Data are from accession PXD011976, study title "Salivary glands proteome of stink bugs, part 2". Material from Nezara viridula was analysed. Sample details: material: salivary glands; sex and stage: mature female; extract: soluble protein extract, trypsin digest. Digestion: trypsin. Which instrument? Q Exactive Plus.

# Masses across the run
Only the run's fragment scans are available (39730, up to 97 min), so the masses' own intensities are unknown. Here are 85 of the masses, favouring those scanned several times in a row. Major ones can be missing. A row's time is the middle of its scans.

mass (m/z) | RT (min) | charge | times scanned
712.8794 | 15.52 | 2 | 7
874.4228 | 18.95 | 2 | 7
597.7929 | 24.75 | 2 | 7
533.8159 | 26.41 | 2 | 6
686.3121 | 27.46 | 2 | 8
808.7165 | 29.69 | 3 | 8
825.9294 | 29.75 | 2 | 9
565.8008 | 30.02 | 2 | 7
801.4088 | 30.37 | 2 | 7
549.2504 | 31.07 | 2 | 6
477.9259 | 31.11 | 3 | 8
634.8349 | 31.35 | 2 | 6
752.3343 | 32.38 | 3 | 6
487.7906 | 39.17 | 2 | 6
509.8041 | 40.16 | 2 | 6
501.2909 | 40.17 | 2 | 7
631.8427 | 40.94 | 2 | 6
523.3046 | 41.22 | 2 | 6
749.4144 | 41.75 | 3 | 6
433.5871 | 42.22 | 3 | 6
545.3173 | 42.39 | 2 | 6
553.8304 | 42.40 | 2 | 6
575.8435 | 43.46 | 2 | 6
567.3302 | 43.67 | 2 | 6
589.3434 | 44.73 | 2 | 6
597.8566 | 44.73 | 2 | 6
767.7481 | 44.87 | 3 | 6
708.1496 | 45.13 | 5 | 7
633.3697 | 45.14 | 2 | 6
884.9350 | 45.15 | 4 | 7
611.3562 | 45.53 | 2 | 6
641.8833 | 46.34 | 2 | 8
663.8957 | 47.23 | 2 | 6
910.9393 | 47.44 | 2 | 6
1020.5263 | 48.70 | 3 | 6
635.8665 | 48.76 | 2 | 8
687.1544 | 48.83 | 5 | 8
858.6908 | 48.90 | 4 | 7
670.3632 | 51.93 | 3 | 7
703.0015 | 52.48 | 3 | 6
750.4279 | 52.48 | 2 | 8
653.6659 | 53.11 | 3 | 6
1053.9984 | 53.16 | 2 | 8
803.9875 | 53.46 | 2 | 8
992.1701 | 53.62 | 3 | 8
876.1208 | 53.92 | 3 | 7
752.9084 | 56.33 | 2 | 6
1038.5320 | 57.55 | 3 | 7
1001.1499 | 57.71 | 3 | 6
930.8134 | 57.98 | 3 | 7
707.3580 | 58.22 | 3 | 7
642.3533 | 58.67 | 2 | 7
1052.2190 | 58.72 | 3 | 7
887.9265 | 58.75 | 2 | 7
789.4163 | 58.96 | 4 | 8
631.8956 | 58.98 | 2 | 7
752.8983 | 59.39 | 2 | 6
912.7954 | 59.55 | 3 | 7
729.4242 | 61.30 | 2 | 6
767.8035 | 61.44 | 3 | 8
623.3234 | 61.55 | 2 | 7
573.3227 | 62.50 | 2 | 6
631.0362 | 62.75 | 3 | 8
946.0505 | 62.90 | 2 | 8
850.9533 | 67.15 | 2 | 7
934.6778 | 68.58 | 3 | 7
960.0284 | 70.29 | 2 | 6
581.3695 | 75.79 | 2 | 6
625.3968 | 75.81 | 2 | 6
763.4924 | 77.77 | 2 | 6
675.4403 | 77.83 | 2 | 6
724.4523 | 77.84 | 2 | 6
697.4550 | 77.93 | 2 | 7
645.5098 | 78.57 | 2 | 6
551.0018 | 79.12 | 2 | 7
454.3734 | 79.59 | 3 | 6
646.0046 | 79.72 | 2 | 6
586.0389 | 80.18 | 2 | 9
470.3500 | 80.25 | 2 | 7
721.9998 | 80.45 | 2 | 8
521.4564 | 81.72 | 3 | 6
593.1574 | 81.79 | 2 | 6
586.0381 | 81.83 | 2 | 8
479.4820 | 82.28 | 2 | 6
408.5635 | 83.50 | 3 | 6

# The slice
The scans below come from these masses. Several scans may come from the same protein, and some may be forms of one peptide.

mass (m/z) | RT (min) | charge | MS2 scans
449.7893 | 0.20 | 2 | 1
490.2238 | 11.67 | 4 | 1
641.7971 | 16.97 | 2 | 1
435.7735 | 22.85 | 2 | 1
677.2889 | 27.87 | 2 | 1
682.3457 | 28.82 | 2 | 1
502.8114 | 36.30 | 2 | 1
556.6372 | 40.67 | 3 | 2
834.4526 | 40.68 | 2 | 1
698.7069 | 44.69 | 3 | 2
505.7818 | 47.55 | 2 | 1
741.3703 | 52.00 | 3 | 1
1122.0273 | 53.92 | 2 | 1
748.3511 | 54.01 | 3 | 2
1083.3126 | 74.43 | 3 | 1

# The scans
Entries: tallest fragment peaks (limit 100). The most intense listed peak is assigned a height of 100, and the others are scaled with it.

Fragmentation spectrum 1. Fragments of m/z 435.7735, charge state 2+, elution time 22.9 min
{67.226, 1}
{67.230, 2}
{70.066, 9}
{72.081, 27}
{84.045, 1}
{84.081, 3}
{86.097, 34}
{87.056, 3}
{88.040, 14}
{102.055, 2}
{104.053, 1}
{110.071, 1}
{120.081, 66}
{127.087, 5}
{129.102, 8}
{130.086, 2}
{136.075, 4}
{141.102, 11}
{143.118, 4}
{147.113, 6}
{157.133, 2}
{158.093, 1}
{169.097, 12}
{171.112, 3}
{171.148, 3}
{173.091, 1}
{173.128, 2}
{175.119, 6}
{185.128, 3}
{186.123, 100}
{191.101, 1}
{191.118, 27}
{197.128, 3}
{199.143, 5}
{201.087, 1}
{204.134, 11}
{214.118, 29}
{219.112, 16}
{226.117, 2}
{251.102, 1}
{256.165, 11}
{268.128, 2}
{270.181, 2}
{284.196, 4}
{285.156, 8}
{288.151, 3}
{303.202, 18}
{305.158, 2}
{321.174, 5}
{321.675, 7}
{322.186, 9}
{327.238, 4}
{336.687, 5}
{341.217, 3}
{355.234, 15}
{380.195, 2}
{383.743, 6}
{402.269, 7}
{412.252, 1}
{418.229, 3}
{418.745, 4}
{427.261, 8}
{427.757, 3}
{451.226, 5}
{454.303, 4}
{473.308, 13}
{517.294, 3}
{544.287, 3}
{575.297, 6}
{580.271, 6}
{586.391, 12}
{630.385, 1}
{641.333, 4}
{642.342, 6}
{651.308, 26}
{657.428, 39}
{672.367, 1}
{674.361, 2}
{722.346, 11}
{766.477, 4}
Peak identities: 147.113 = y1, 204.134 = y2, 303.202 = y3, 402.269 = y4, 473.308 = y5, 586.391 = y6, 657.428 = y7, 214.118 = b2, 285.156 = b3, 129.102 = y1-H2O, 130.086 = y1-NH3, 268.128 = b3-NH3, 87.056 = a1, 186.123 = a2, 427.261 = p-NH3²⁺, 143.118 = int VA-CO, 157.133 = int AI-CO, 171.112 = int VA, 171.148 = int VV-CO, 185.128 = int AI, 199.143 = int VV, 256.165 = int AIA, 270.181 = int AVV, 284.196 = int VAI, 355.234 = int VAIA, 72.081 = immonium V, 84.081 = immonium K-NH3, 86.097 = immonium L/I
Putative peptide: NVAIAVVGK
Confidence in the match: high
Could also be: none
Source protein: Proteasome subunit alpha type (NEZAVI_LOCUS12332, A0A9P0HLQ6)
Likely also present: FAAEEFR [z=2] - 175.119 = y1, 219.112 = b2, 322.186 = y2, 451.226 = y3, 580.271 = y4, 651.308 = y5, 722.346 = y6

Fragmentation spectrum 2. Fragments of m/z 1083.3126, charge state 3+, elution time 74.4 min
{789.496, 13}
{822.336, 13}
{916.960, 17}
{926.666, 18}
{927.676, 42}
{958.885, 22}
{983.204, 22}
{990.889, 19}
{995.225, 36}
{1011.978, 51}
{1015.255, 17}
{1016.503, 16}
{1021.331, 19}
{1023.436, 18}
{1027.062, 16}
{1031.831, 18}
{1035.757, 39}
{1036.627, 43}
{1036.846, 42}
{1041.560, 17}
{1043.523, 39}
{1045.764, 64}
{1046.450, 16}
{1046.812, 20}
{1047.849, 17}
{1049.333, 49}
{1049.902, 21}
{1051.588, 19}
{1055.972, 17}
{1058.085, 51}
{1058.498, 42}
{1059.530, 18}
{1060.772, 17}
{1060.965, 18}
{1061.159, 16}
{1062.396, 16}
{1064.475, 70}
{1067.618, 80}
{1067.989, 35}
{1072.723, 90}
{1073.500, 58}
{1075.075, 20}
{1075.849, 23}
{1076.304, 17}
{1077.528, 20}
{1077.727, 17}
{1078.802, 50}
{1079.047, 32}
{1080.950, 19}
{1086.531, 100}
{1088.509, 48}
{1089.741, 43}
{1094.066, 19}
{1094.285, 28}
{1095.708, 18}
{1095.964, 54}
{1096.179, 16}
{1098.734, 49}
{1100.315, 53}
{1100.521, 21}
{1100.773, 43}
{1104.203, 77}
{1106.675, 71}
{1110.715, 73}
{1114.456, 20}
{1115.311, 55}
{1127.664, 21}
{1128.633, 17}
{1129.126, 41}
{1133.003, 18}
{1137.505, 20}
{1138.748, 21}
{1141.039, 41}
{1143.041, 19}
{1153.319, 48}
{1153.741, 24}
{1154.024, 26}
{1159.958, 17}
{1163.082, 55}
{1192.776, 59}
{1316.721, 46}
Peak identities: none made
Putative peptide: unidentified

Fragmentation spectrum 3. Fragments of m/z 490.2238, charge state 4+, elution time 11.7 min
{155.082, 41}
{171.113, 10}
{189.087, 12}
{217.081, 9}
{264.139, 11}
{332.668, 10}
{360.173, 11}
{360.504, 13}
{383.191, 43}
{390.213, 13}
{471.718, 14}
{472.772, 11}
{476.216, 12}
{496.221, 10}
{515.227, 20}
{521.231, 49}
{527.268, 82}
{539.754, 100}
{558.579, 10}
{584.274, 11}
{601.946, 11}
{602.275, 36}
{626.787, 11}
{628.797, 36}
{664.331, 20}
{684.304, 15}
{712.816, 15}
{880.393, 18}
Peak identities: 390.213 = y3, 527.268 = y4, 264.139 = y4²⁺, 664.331 = y5, 332.668 = y5²⁺, 383.191 = y6²⁺, 360.173 = y9³⁺, 626.787 = y11²⁺, 684.304 = y12²⁺, 712.816 = y13²⁺, 521.231 = y14³⁺, 601.946 = y16³⁺, 155.082 = b2, 880.393 = b9, 539.754 = b11²⁺, 189.087 = int TD-CO, 217.081 = int TD, 360.504 = y9³⁺ iso1
Putative peptide: GPLEHGDSSPTDTHHQSR
Confidence in the match: high
Could also be: none
Source protein: ubiquitinyl hydrolase 1 (NEZAVI_LOCUS13322, A0A9P0MUL0)

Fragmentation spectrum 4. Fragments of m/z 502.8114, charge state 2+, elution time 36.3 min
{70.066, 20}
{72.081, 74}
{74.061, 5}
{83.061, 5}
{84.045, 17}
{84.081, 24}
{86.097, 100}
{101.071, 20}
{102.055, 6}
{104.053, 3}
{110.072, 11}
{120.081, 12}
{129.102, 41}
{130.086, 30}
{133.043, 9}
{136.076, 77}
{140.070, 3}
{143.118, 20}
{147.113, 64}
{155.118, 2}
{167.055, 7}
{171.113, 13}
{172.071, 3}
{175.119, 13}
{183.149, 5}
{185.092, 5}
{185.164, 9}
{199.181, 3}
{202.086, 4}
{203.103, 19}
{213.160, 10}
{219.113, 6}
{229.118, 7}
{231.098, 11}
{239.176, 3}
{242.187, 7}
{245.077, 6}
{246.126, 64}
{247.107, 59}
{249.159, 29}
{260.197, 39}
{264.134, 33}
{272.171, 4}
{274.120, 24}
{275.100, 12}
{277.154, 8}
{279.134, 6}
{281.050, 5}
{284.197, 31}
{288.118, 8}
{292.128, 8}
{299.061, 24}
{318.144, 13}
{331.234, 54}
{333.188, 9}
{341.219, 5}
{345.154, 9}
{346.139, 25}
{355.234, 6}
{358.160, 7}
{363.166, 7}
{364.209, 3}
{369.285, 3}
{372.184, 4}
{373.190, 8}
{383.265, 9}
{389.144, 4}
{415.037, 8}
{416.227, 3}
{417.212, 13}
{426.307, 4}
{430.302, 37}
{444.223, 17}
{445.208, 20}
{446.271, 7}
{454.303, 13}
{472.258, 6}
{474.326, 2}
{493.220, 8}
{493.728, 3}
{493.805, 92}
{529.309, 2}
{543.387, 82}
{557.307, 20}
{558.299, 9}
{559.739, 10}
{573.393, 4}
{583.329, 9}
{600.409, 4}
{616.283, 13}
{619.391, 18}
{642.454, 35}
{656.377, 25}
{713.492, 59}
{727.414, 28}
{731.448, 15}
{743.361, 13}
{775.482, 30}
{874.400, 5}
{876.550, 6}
Peak identities: 147.113 = y1, 260.197 = y2, 331.234 = y3, 430.302 = y4, 543.387 = y5, 642.454 = y6, 713.492 = y7, 876.550 = y8, 292.128 = b2, 363.166 = b3, 129.102 = y1-H2O, 130.086 = y1-NH3, 242.187 = y2-H2O, 274.120 = b2-H2O, 275.100 = b2-NH3, 345.154 = b3-H2O, 346.139 = b3-NH3, 444.223 = b4-H2O, 445.208 = b4-NH3, 557.307 = b5-H2O, 656.377 = b6-H2O, 727.414 = b7-H2O, 101.071 = a1, 264.134 = a2, 493.805 = p-H2O²⁺, 143.118 = int AV-CO, 171.113 = int AV, 185.164 = int VL-CO, 213.160 = int VL, 284.197 = int AVL, 383.265 = int AVLV, 72.081 = immonium V, 84.045 = immonium Q-NH3, 84.081 = immonium K-NH3, 86.097 = immonium L/I, 136.076 = immonium Y
Putative peptide: QYAVLVALK
Confidence in the match: high
Could also be: none
Source protein: Proteasome subunit alpha type (NEZAVI_LOCUS12332, A0A9P0HLQ6)
Likely also present: YLLDEMC(cam)HLSAR [z=3] - 175.119 = y1, 277.154 = b2, 333.188 = y3, 446.271 = y4, 583.329 = y5, 743.361 = y6, 874.400 = y7

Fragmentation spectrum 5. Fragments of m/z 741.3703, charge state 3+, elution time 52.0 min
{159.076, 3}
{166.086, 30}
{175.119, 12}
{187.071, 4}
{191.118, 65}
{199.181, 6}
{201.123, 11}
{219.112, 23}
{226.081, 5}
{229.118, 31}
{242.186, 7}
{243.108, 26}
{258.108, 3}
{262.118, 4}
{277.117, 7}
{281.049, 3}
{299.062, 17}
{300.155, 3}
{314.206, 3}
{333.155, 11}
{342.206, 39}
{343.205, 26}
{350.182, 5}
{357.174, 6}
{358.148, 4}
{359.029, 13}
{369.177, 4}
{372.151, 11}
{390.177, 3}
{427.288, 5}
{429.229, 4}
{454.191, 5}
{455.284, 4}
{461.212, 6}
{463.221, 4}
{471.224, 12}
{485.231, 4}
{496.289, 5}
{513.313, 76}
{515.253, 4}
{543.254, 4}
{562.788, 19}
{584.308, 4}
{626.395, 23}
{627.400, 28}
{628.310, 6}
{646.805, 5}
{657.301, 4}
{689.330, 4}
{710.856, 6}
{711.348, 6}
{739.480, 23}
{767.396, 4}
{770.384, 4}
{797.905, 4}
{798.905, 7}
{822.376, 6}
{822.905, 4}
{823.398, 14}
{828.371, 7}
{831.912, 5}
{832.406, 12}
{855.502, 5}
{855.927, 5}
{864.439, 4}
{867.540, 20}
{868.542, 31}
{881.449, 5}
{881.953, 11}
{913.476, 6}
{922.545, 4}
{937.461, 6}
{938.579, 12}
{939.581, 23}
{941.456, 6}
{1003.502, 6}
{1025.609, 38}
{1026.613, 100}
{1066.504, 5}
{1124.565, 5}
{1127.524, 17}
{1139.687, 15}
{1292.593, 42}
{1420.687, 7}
Peak identities: none made
Putative peptide: no peptide assigned
Seems to contain ions of: LDLISAQLLPQIR [z=2] - 175.119 = y1, 229.118 = b2, 455.284 = b4, 513.313 = y4, 626.395 = y5, 739.480 = y6, 867.540 = y7, 938.579 = y8, 1025.609 = y9

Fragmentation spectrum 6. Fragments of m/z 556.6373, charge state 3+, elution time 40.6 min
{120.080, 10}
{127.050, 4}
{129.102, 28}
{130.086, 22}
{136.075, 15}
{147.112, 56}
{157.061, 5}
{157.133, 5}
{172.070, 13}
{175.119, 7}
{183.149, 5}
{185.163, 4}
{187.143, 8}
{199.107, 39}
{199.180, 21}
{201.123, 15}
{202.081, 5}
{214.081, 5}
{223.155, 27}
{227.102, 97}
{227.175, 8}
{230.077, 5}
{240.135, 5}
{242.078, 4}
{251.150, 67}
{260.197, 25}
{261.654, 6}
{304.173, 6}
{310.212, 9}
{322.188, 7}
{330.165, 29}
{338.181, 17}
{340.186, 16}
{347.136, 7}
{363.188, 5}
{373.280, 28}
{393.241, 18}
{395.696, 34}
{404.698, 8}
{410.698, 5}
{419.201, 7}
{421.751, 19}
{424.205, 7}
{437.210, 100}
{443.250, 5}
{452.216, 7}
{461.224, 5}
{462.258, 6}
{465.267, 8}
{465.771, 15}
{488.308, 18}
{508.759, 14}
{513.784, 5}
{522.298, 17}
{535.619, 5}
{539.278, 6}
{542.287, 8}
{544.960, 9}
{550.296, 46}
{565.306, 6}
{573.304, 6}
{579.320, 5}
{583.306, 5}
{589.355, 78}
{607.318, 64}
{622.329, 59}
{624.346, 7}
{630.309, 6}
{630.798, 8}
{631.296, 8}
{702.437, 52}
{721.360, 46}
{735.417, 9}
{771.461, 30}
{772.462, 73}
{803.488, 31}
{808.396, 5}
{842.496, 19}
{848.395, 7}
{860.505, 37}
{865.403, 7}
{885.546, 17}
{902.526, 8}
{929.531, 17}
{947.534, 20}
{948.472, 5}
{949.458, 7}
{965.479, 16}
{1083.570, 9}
Peak identities: 147.112 = y1, 260.197 = y2, 373.280 = y3, 187.143 = y3²⁺, 488.308 = y4, 589.355 = y5, 702.437 = y6, 803.488 = y7, 860.505 = y8, 947.534 = y9, 251.150 = b2, 322.188 = b3, 437.210 = b4, 550.296 = b5, 607.318 = b6, 721.360 = b7, 808.396 = b8, 404.698 = b8²⁺, 865.403 = b9, 129.102 = y1-H2O, 130.086 = y1-NH3, 393.241 = y7-H2O²⁺, 842.496 = y8-H2O, 421.751 = y8-H2O²⁺, 929.531 = y9-H2O, 465.267 = y9-H2O²⁺, 304.173 = b3-H2O, 419.201 = b4-H2O, 395.696 = b8-H2O²⁺, 848.395 = b9-NH3, 424.205 = b9-H2O²⁺, 223.155 = a2, 579.320 = a6, 172.070 = int GN, 202.081 = int NS, 330.165 = int LTD, 443.250 = int LTDL
Putative peptide: HLADIGNSGTLTDLLK
Confidence in the match: high
Could also be: none
Source protein: Proteasome subunit alpha type (NEZAVI_LOCUS12332, A0A9P0HLQ6)
Likely also present: LISMQMGGDLGQVYR [z=3] - 175.119 = y1, 227.175 = b2, 338.181 = y2, 565.306 = y4, 573.304 = b5, 622.329 = y5, 735.417 = y6

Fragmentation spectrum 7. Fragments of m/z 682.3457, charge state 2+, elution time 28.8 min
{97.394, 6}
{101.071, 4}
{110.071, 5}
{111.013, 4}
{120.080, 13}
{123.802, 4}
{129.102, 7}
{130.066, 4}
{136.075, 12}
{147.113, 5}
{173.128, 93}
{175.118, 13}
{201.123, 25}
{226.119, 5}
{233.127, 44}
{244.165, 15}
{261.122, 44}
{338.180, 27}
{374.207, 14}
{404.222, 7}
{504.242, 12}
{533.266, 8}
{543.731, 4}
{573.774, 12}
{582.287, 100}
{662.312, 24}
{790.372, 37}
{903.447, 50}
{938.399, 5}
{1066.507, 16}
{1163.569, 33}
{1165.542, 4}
Peak identities: 175.118 = y1, 404.222 = y3, 533.266 = y4, 662.312 = y5, 790.372 = y6, 903.447 = y7, 1066.507 = y8, 1163.569 = y9, 582.287 = y9²⁺, 201.123 = b2, 573.774 = y9-NH3²⁺, 173.128 = a2, 233.127 = int PY-CO, 261.122 = int PY, 374.207 = int LPY, 101.071 = immonium Q, 136.075 = immonium Y
Putative peptide: SLPYLQEETQR
Confidence in the match: high
Could also be: none
Source protein: Purple acid phosphatase (NEZAVI_LOCUS10063, A0A9P0MQ67)

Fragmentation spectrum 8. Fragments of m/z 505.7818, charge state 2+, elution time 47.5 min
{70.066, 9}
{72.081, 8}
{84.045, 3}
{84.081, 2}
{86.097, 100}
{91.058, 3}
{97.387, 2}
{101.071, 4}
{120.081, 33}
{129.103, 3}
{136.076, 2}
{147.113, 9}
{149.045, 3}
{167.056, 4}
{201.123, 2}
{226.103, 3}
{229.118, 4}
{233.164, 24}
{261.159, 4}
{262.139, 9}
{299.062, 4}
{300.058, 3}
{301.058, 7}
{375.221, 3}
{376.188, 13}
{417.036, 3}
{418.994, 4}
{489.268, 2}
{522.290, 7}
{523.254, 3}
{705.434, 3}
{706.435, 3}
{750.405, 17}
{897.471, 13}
Peak identities: 147.113 = y1, 262.139 = y2, 375.221 = y3, 522.290 = y4, 750.405 = y6, 897.471 = y7, 261.159 = b2, 376.188 = b3, 489.268 = b4, 129.103 = y1-H2O, 233.164 = a2, 201.123 = int DL-CO, 229.118 = int DL, 523.254 = int FDLF, 84.081 = immonium K-NH3, 86.097 = immonium L/I, 120.081 = immonium F
Putative peptide: IFDLFIDK
Confidence in the match: high
Could also be: none
Source protein: Elongator complex protein 2 (NEZAVI_LOCUS12261, A0A9P0MSS6)

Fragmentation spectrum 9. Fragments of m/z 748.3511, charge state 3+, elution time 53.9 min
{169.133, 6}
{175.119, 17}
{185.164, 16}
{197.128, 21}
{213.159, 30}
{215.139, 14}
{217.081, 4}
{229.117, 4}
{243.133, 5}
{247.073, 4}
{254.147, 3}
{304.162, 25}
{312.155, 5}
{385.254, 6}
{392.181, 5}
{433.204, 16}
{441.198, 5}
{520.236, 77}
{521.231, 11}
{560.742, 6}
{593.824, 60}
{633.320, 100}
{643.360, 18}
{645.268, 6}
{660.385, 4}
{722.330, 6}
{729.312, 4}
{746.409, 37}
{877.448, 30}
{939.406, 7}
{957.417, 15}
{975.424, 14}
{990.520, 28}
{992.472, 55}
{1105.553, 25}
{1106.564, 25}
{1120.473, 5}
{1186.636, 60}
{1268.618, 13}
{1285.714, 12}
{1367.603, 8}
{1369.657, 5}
Peak identities: 175.119 = y1, 304.162 = y2, 433.204 = y3, 520.236 = y4, 633.320 = y5, 746.409 = y6, 877.448 = y7, 992.472 = y8, 1105.553 = y9, 1268.618 = y10, 1369.657 = y11, 243.133 = b2, 645.268 = b6, 975.424 = b9, 312.155 = b3-H2O, 441.198 = b4-H2O, 957.417 = b9-H2O, 1120.473 = b10-H2O, 215.139 = a2, 217.081 = int SE, 229.117 = int LD, 247.073 = int DM, 392.181 = int YLD, 1106.564 = y9 iso1
Putative peptide: ELSEADTQTYLDMILSEER
Confidence in the match: high
Could also be: none
Source protein: Proteasome subunit alpha type (NEZAVI_LOCUS12332, A0A9P0HLQ6)

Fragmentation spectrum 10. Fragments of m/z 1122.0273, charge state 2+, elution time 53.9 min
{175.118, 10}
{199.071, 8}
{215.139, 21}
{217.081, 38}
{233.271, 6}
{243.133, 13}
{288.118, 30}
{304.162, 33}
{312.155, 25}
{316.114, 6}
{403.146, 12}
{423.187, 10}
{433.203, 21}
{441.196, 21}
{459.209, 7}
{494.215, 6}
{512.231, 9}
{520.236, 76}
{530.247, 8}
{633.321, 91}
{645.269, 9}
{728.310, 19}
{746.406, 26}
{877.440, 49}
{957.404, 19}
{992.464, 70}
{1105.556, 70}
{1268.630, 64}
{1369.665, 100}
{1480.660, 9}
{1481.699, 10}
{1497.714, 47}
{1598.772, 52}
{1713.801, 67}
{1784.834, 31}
The same neutral mass as scan 9, in a different charge state and at about the same time. Recurring here: that scan's y4, y5, y6, y7, y8, y9, y10 and y11.
Peak identities: 175.118 = y1, 304.162 = y2, 433.203 = y3, 520.236 = y4, 633.321 = y5, 746.406 = y6, 877.440 = y7, 992.464 = y8, 1105.556 = y9, 1268.630 = y10, 1369.665 = y11, 1497.714 = y12, 1598.772 = y13, 1713.801 = y14, 1784.834 = y15, 243.133 = b2, 459.209 = b4, 530.247 = b5, 645.269 = b6, 312.155 = b3-H2O, 441.196 = b4-H2O, 512.231 = b5-H2O, 728.310 = b7-H2O, 957.404 = b9-H2O, 215.139 = a2, 199.071 = int SE-H2O, 217.081 = int SE, 288.118 = int SEA, 316.114 = int EAD, 403.146 = int SEAD
Putative peptide: ELSEADTQTYLDMILSEER
Confidence in the match: high
Could also be: none
Source protein: Proteasome subunit alpha type (NEZAVI_LOCUS12332, A0A9P0HLQ6)

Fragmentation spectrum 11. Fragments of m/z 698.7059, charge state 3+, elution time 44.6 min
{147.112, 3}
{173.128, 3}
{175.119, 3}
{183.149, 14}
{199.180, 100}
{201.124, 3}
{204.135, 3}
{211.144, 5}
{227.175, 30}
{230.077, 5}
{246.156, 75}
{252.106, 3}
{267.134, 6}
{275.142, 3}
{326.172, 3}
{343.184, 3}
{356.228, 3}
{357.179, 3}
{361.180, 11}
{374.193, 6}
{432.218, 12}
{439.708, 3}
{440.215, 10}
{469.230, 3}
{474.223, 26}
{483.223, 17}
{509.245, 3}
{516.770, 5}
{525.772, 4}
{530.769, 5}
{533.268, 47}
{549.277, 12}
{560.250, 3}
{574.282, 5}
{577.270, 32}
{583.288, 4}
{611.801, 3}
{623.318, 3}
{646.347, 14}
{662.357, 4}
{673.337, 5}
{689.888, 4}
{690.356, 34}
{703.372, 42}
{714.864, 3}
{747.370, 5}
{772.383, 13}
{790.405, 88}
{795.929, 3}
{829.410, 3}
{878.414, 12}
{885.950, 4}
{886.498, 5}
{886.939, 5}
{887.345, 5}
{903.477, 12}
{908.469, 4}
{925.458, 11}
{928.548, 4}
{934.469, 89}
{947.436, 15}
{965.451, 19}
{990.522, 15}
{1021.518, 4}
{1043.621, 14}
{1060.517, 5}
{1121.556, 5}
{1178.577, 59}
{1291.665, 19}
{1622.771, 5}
Peak identities: 175.119 = y1, 246.156 = y2, 361.180 = y3, 432.218 = y4, 533.268 = y5, 267.134 = y5²⁺, 646.347 = y6, 703.372 = y7, 790.405 = y8, 903.477 = y9, 990.522 = y10, 1121.556 = y11, 1178.577 = y12, 1291.665 = y13, 714.864 = y14²⁺, 829.410 = y16²⁺, 885.950 = y17²⁺, 934.469 = y18²⁺, 623.318 = y18³⁺, 227.175 = b2, 343.184 = y7-H2O²⁺, 772.383 = y8-H2O, 925.458 = y18-H2O²⁺, 199.180 = a2, 173.128 = int SI-CO, 183.149 = int IP-CO, 201.124 = int SI, 211.144 = int IP, 230.077 = int DN, 252.106 = int NH, 326.172 = int PLD, 440.215 = int PLDN, 577.270 = int PLDNH, 690.356 = int PLDNHI
Putative peptide: IIPLDNHIGMSISGLTADAR
Confidence in the match: high
Could also be: none
Source protein: Proteasome subunit alpha type (NEZAVI_LOCUS12332, A0A9P0HLQ6)

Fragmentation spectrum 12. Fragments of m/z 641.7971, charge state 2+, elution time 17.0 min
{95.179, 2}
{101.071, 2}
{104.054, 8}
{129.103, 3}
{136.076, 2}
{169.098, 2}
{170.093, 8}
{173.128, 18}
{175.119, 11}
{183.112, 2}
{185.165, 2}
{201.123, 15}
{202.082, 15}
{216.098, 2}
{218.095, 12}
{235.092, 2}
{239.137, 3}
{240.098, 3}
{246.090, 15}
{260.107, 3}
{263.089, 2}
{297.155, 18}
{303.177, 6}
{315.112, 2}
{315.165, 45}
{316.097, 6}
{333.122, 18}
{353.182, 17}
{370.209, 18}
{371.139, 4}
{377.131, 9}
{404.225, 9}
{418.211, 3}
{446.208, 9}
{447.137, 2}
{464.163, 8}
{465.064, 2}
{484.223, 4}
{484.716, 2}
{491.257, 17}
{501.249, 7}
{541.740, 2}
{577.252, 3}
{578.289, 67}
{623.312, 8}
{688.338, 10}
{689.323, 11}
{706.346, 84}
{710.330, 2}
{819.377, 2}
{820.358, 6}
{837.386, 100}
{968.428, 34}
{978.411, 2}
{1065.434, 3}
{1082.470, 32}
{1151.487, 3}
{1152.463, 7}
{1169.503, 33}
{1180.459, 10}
Peak identities: 175.119 = y1, 303.177 = y2, 404.225 = y3, 491.257 = y4, 578.289 = y5, 706.346 = y6, 837.386 = y7, 968.428 = y8, 484.716 = y8²⁺, 1082.470 = y9, 541.740 = y9²⁺, 1169.503 = y10, 201.123 = b2, 315.165 = b3, 446.208 = b4, 577.252 = b5, 688.338 = y6-H2O, 689.323 = y6-NH3, 819.377 = y7-H2O, 820.358 = y7-NH3, 1151.487 = y10-H2O, 183.112 = b2-H2O, 297.155 = b3-H2O, 173.128 = a2, 418.211 = a4, 202.082 = int SN, 216.098 = int QS, 218.095 = int NM-CO, 235.092 = int MM-CO, 246.090 = int NM, 260.107 = int MQ, 263.089 = int MM, 315.112 = int SNM-H2O, 333.122 = int SNM, 377.131 = int NMM, 464.163 = int SNMM, 101.071 = immonium Q, 104.054 = immonium M
Putative peptide: ISNMMQSSTQR
Confidence in the match: high
Could also be: none
Source protein: Proteasome subunit alpha type (NEZAVI_LOCUS12332, A0A9P0HLQ6)

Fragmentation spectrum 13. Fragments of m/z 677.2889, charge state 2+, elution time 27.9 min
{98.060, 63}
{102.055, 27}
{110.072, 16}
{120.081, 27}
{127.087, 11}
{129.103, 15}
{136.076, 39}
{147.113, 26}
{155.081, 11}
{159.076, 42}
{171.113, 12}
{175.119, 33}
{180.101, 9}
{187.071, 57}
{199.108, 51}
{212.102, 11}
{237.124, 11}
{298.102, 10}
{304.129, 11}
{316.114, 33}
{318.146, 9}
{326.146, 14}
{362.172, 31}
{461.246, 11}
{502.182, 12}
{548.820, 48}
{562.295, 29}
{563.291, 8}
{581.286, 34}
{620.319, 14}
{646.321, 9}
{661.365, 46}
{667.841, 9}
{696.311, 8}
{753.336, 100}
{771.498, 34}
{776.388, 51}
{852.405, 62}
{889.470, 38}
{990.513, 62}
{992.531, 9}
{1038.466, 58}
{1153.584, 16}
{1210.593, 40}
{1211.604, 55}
Peak identities: 175.119 = y1, 581.286 = y4, 696.311 = y5, 753.336 = y6, 852.405 = y7, 1038.466 = y9, 187.071 = b2, 316.114 = b3, 502.182 = b5, 298.102 = b3-H2O, 159.076 = a2, 102.055 = immonium E, 120.081 = immonium F
Putative peptide: DAEGEVGDQFMR
Confidence in the match: high
Could also be: none
Source protein: Purple acid phosphatase (NEZAVI_LOCUS10063, A0A9P0MQ67)

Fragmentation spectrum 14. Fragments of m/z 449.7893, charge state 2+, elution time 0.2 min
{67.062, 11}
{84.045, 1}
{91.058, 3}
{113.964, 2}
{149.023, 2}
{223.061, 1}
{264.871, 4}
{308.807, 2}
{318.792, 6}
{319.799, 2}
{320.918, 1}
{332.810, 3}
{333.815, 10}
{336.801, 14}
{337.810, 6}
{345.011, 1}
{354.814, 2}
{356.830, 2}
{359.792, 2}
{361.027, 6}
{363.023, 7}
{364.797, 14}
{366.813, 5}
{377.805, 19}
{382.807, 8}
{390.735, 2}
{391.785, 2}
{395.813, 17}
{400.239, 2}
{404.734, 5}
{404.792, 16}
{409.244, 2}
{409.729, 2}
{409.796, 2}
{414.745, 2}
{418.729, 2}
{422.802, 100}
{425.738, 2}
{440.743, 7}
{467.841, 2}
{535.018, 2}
Peak identities: none made
Putative peptide: not identified

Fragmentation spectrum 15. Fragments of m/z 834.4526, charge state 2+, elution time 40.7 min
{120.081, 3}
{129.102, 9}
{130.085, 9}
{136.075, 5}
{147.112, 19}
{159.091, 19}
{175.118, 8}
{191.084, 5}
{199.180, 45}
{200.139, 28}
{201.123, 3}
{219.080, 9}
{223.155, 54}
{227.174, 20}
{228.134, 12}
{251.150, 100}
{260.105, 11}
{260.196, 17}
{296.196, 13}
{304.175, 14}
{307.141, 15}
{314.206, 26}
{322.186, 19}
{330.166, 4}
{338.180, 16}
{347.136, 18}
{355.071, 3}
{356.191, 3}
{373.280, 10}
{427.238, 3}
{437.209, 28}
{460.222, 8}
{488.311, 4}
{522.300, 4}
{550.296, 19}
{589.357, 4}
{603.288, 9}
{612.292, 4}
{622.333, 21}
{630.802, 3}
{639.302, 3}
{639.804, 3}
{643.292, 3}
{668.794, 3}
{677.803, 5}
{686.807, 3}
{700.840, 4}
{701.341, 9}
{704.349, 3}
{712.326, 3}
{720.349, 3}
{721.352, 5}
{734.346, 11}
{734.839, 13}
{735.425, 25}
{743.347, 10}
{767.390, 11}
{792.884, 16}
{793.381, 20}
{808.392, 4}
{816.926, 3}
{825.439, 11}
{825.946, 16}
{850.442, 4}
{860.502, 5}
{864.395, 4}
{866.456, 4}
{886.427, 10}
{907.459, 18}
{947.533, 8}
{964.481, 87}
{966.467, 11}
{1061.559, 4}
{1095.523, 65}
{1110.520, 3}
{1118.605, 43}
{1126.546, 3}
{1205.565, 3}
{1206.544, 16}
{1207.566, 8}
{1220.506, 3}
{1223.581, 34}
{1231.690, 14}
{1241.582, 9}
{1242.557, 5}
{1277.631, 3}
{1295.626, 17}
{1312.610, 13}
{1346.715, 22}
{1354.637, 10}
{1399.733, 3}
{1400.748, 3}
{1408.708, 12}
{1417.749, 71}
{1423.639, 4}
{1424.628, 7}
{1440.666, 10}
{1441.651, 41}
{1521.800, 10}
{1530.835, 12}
The same neutral mass as scan 6, at another charge and at about the same time. Shared peaks include scan 6's b8, y1, y2, y3, y4, y5, y8 and y9.
Peak identities: 147.112 = y1, 260.196 = y2, 373.280 = y3, 488.311 = y4, 589.357 = y5, 860.502 = y8, 947.533 = y9, 1118.605 = y11, 1231.690 = y12, 1346.715 = y13, 1417.749 = y14, 1530.835 = y15, 251.150 = b2, 322.186 = b3, 437.209 = b4, 550.296 = b5, 721.352 = b7, 808.392 = b8, 966.467 = b10, 1295.626 = b13, 1408.708 = b14, 1521.800 = b15, 129.102 = y1-H2O, 130.085 = y1-NH3, 1399.733 = y14-H2O, 1400.748 = y14-NH3, 304.175 = b3-H2O, 1277.631 = b13-H2O, 639.302 = b13-H2O²⁺, 639.804 = b13-NH3²⁺, 223.155 = a2, 522.300 = a5, 825.439 = p-H2O²⁺, 825.946 = p-NH3²⁺, 330.166 = int LTD
Putative peptide: HLADIGNSGTLTDLLK
Confidence in the match: high
Could also be: none
Source protein: Proteasome subunit alpha type (NEZAVI_LOCUS12332, A0A9P0HLQ6)
Likely also present: LISMQMGGDLGQVYR [z=2] - 175.118 = y1, 227.174 = b2, 314.206 = b3, 338.180 = y2, 622.333 = y5, 704.349 = b6, 850.442 = y7, 907.459 = y8, 964.481 = y9, 1095.523 = y10, 1223.581 = y11, 1441.651 = y13

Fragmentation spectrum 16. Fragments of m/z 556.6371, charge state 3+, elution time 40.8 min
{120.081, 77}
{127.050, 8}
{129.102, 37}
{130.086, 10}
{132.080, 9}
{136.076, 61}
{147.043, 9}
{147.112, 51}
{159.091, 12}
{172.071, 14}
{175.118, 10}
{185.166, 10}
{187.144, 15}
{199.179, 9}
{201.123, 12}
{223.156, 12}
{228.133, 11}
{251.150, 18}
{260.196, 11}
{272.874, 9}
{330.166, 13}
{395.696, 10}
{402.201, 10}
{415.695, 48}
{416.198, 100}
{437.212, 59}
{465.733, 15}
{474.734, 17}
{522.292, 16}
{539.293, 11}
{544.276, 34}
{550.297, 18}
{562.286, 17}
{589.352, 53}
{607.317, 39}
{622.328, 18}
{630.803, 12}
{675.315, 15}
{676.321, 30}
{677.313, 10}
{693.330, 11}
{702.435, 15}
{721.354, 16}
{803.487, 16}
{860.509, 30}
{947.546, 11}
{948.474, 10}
Same precursor as scan 6 and at about the same time. Recurring here: scan 6's y1, y2, y3²⁺, y5, y6, y7, y8 and y9.
Peak identities: 147.112 = y1, 260.196 = y2, 187.144 = y3²⁺, 589.352 = y5, 702.435 = y6, 803.487 = y7, 860.509 = y8, 947.546 = y9, 251.150 = b2, 437.212 = b4, 550.297 = b5, 607.317 = b6, 721.354 = b7, 129.102 = y1-H2O, 130.086 = y1-NH3, 522.292 = y10-H2O²⁺, 395.696 = b8-H2O²⁺, 474.734 = b10-H2O²⁺, 223.156 = a2, 330.166 = int LTD
Putative peptide: HLADIGNSGTLTDLLK
Confidence in the match: high
Could also be: none
Source protein: Proteasome subunit alpha type (NEZAVI_LOCUS12332, A0A9P0HLQ6)

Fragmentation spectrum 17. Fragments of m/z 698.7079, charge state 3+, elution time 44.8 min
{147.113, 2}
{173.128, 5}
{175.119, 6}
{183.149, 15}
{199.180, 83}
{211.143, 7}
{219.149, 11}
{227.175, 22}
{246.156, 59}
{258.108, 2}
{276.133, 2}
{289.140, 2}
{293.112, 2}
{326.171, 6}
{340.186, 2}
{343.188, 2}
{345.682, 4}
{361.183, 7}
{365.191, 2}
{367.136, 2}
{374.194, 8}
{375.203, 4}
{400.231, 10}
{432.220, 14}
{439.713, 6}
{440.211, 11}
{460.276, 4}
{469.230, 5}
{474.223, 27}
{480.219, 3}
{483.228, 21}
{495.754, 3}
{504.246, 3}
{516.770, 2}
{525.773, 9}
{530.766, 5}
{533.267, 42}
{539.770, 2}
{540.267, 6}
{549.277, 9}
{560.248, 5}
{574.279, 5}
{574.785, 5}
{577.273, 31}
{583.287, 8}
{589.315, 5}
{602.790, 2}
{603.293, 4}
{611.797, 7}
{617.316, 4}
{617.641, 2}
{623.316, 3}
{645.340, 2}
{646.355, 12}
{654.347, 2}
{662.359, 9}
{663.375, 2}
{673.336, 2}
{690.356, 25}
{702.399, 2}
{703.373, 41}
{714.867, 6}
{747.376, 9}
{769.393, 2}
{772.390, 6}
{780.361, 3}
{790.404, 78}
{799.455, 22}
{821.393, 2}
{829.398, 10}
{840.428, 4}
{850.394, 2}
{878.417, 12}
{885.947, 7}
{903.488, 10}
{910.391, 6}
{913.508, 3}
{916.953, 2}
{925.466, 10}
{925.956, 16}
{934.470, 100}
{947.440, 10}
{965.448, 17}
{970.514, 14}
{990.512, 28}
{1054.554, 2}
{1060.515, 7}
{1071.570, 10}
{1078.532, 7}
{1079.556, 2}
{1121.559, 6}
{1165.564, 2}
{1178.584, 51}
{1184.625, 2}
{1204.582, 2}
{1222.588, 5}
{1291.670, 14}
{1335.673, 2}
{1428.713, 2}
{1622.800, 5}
Same precursor as scan 11 and at about the same time. Recurring here: scan 11's y11, y12, y13, y14²⁺, y16²⁺, y17²⁺, y18²⁺ and y18³⁺.
Peak identities: 175.119 = y1, 246.156 = y2, 361.183 = y3, 432.220 = y4, 533.267 = y5, 646.355 = y6, 703.373 = y7, 790.404 = y8, 903.488 = y9, 990.512 = y10, 1121.559 = y11, 1178.584 = y12, 1291.670 = y13, 1428.713 = y14, 714.867 = y14²⁺, 829.398 = y16²⁺, 885.947 = y17²⁺, 934.470 = y18²⁺, 623.316 = y18³⁺, 227.175 = b2, 343.188 = y7-H2O²⁺, 772.390 = y8-H2O, 925.466 = y18-H2O²⁺, 925.956 = y18-NH3²⁺, 199.180 = a2, 183.149 = int IP-CO, 211.143 = int IP, 258.108 = int ADA, 326.171 = int PLD, 365.191 = int NHI, 367.136 = int DNH, 440.211 = int PLDN, 480.219 = int LDNH, 577.273 = int PLDNH, 690.356 = int PLDNHI
Putative peptide: IIPLDNHIGMSISGLTADAR
Confidence in the match: high
Could also be: none
Source protein: Proteasome subunit alpha type (NEZAVI_LOCUS12332, A0A9P0HLQ6)

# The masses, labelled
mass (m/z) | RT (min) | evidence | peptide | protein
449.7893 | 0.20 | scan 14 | unlabelled | -
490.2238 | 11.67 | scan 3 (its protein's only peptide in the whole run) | GPLEHGDSSPTDTHHQSR | ubiquitinyl hydrolase 1 (A0A9P0MUL0) (rests on one peptide)
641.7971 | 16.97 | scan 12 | ISNMMQSSTQR | Proteasome subunit alpha type (A0A9P0HLQ6)
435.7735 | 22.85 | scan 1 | NVAIAVVGK | Proteasome subunit alpha type (A0A9P0HLQ6)
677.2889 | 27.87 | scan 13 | DAEGEVGDQFMR | Purple acid phosphatase (A0A9P0MQ67)
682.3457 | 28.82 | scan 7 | SLPYLQEETQR | Purple acid phosphatase (A0A9P0MQ67)
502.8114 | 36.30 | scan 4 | QYAVLVALK | Proteasome subunit alpha type (A0A9P0HLQ6)
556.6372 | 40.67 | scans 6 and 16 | HLADIGNSGTLTDLLK | Proteasome subunit alpha type (A0A9P0HLQ6)
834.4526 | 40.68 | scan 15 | HLADIGNSGTLTDLLK | Proteasome subunit alpha type (A0A9P0HLQ6)
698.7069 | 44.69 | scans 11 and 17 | IIPLDNHIGMSISGLTADAR | Proteasome subunit alpha type (A0A9P0HLQ6)
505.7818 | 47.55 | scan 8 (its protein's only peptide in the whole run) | IFDLFIDK | Elongator complex protein 2 (A0A9P0MSS6) (rests on one peptide)
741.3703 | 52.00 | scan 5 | unlabelled | -
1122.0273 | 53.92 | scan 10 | ELSEADTQTYLDMILSEER | Proteasome subunit alpha type (A0A9P0HLQ6)
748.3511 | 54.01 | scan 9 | ELSEADTQTYLDMILSEER | Proteasome subunit alpha type (A0A9P0HLQ6)
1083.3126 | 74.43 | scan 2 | unlabelled | -

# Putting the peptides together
- Scans 1, 4, 6, 9, 10, 11, 12, 15, 16 and 17: 6 peptides of Proteasome subunit alpha type (NEZAVI_LOCUS12332, A0A9P0HLQ6). These scans cover residues 42-50, 63-82, 112-122, 175-190, 210-218 and 224-242 of its 277 residues.
- Scans 7 and 13: 2 peptides of Purple acid phosphatase (NEZAVI_LOCUS10063, A0A9P0MQ67). These scans cover residues 217-227 and 245-256 of its 511 residues.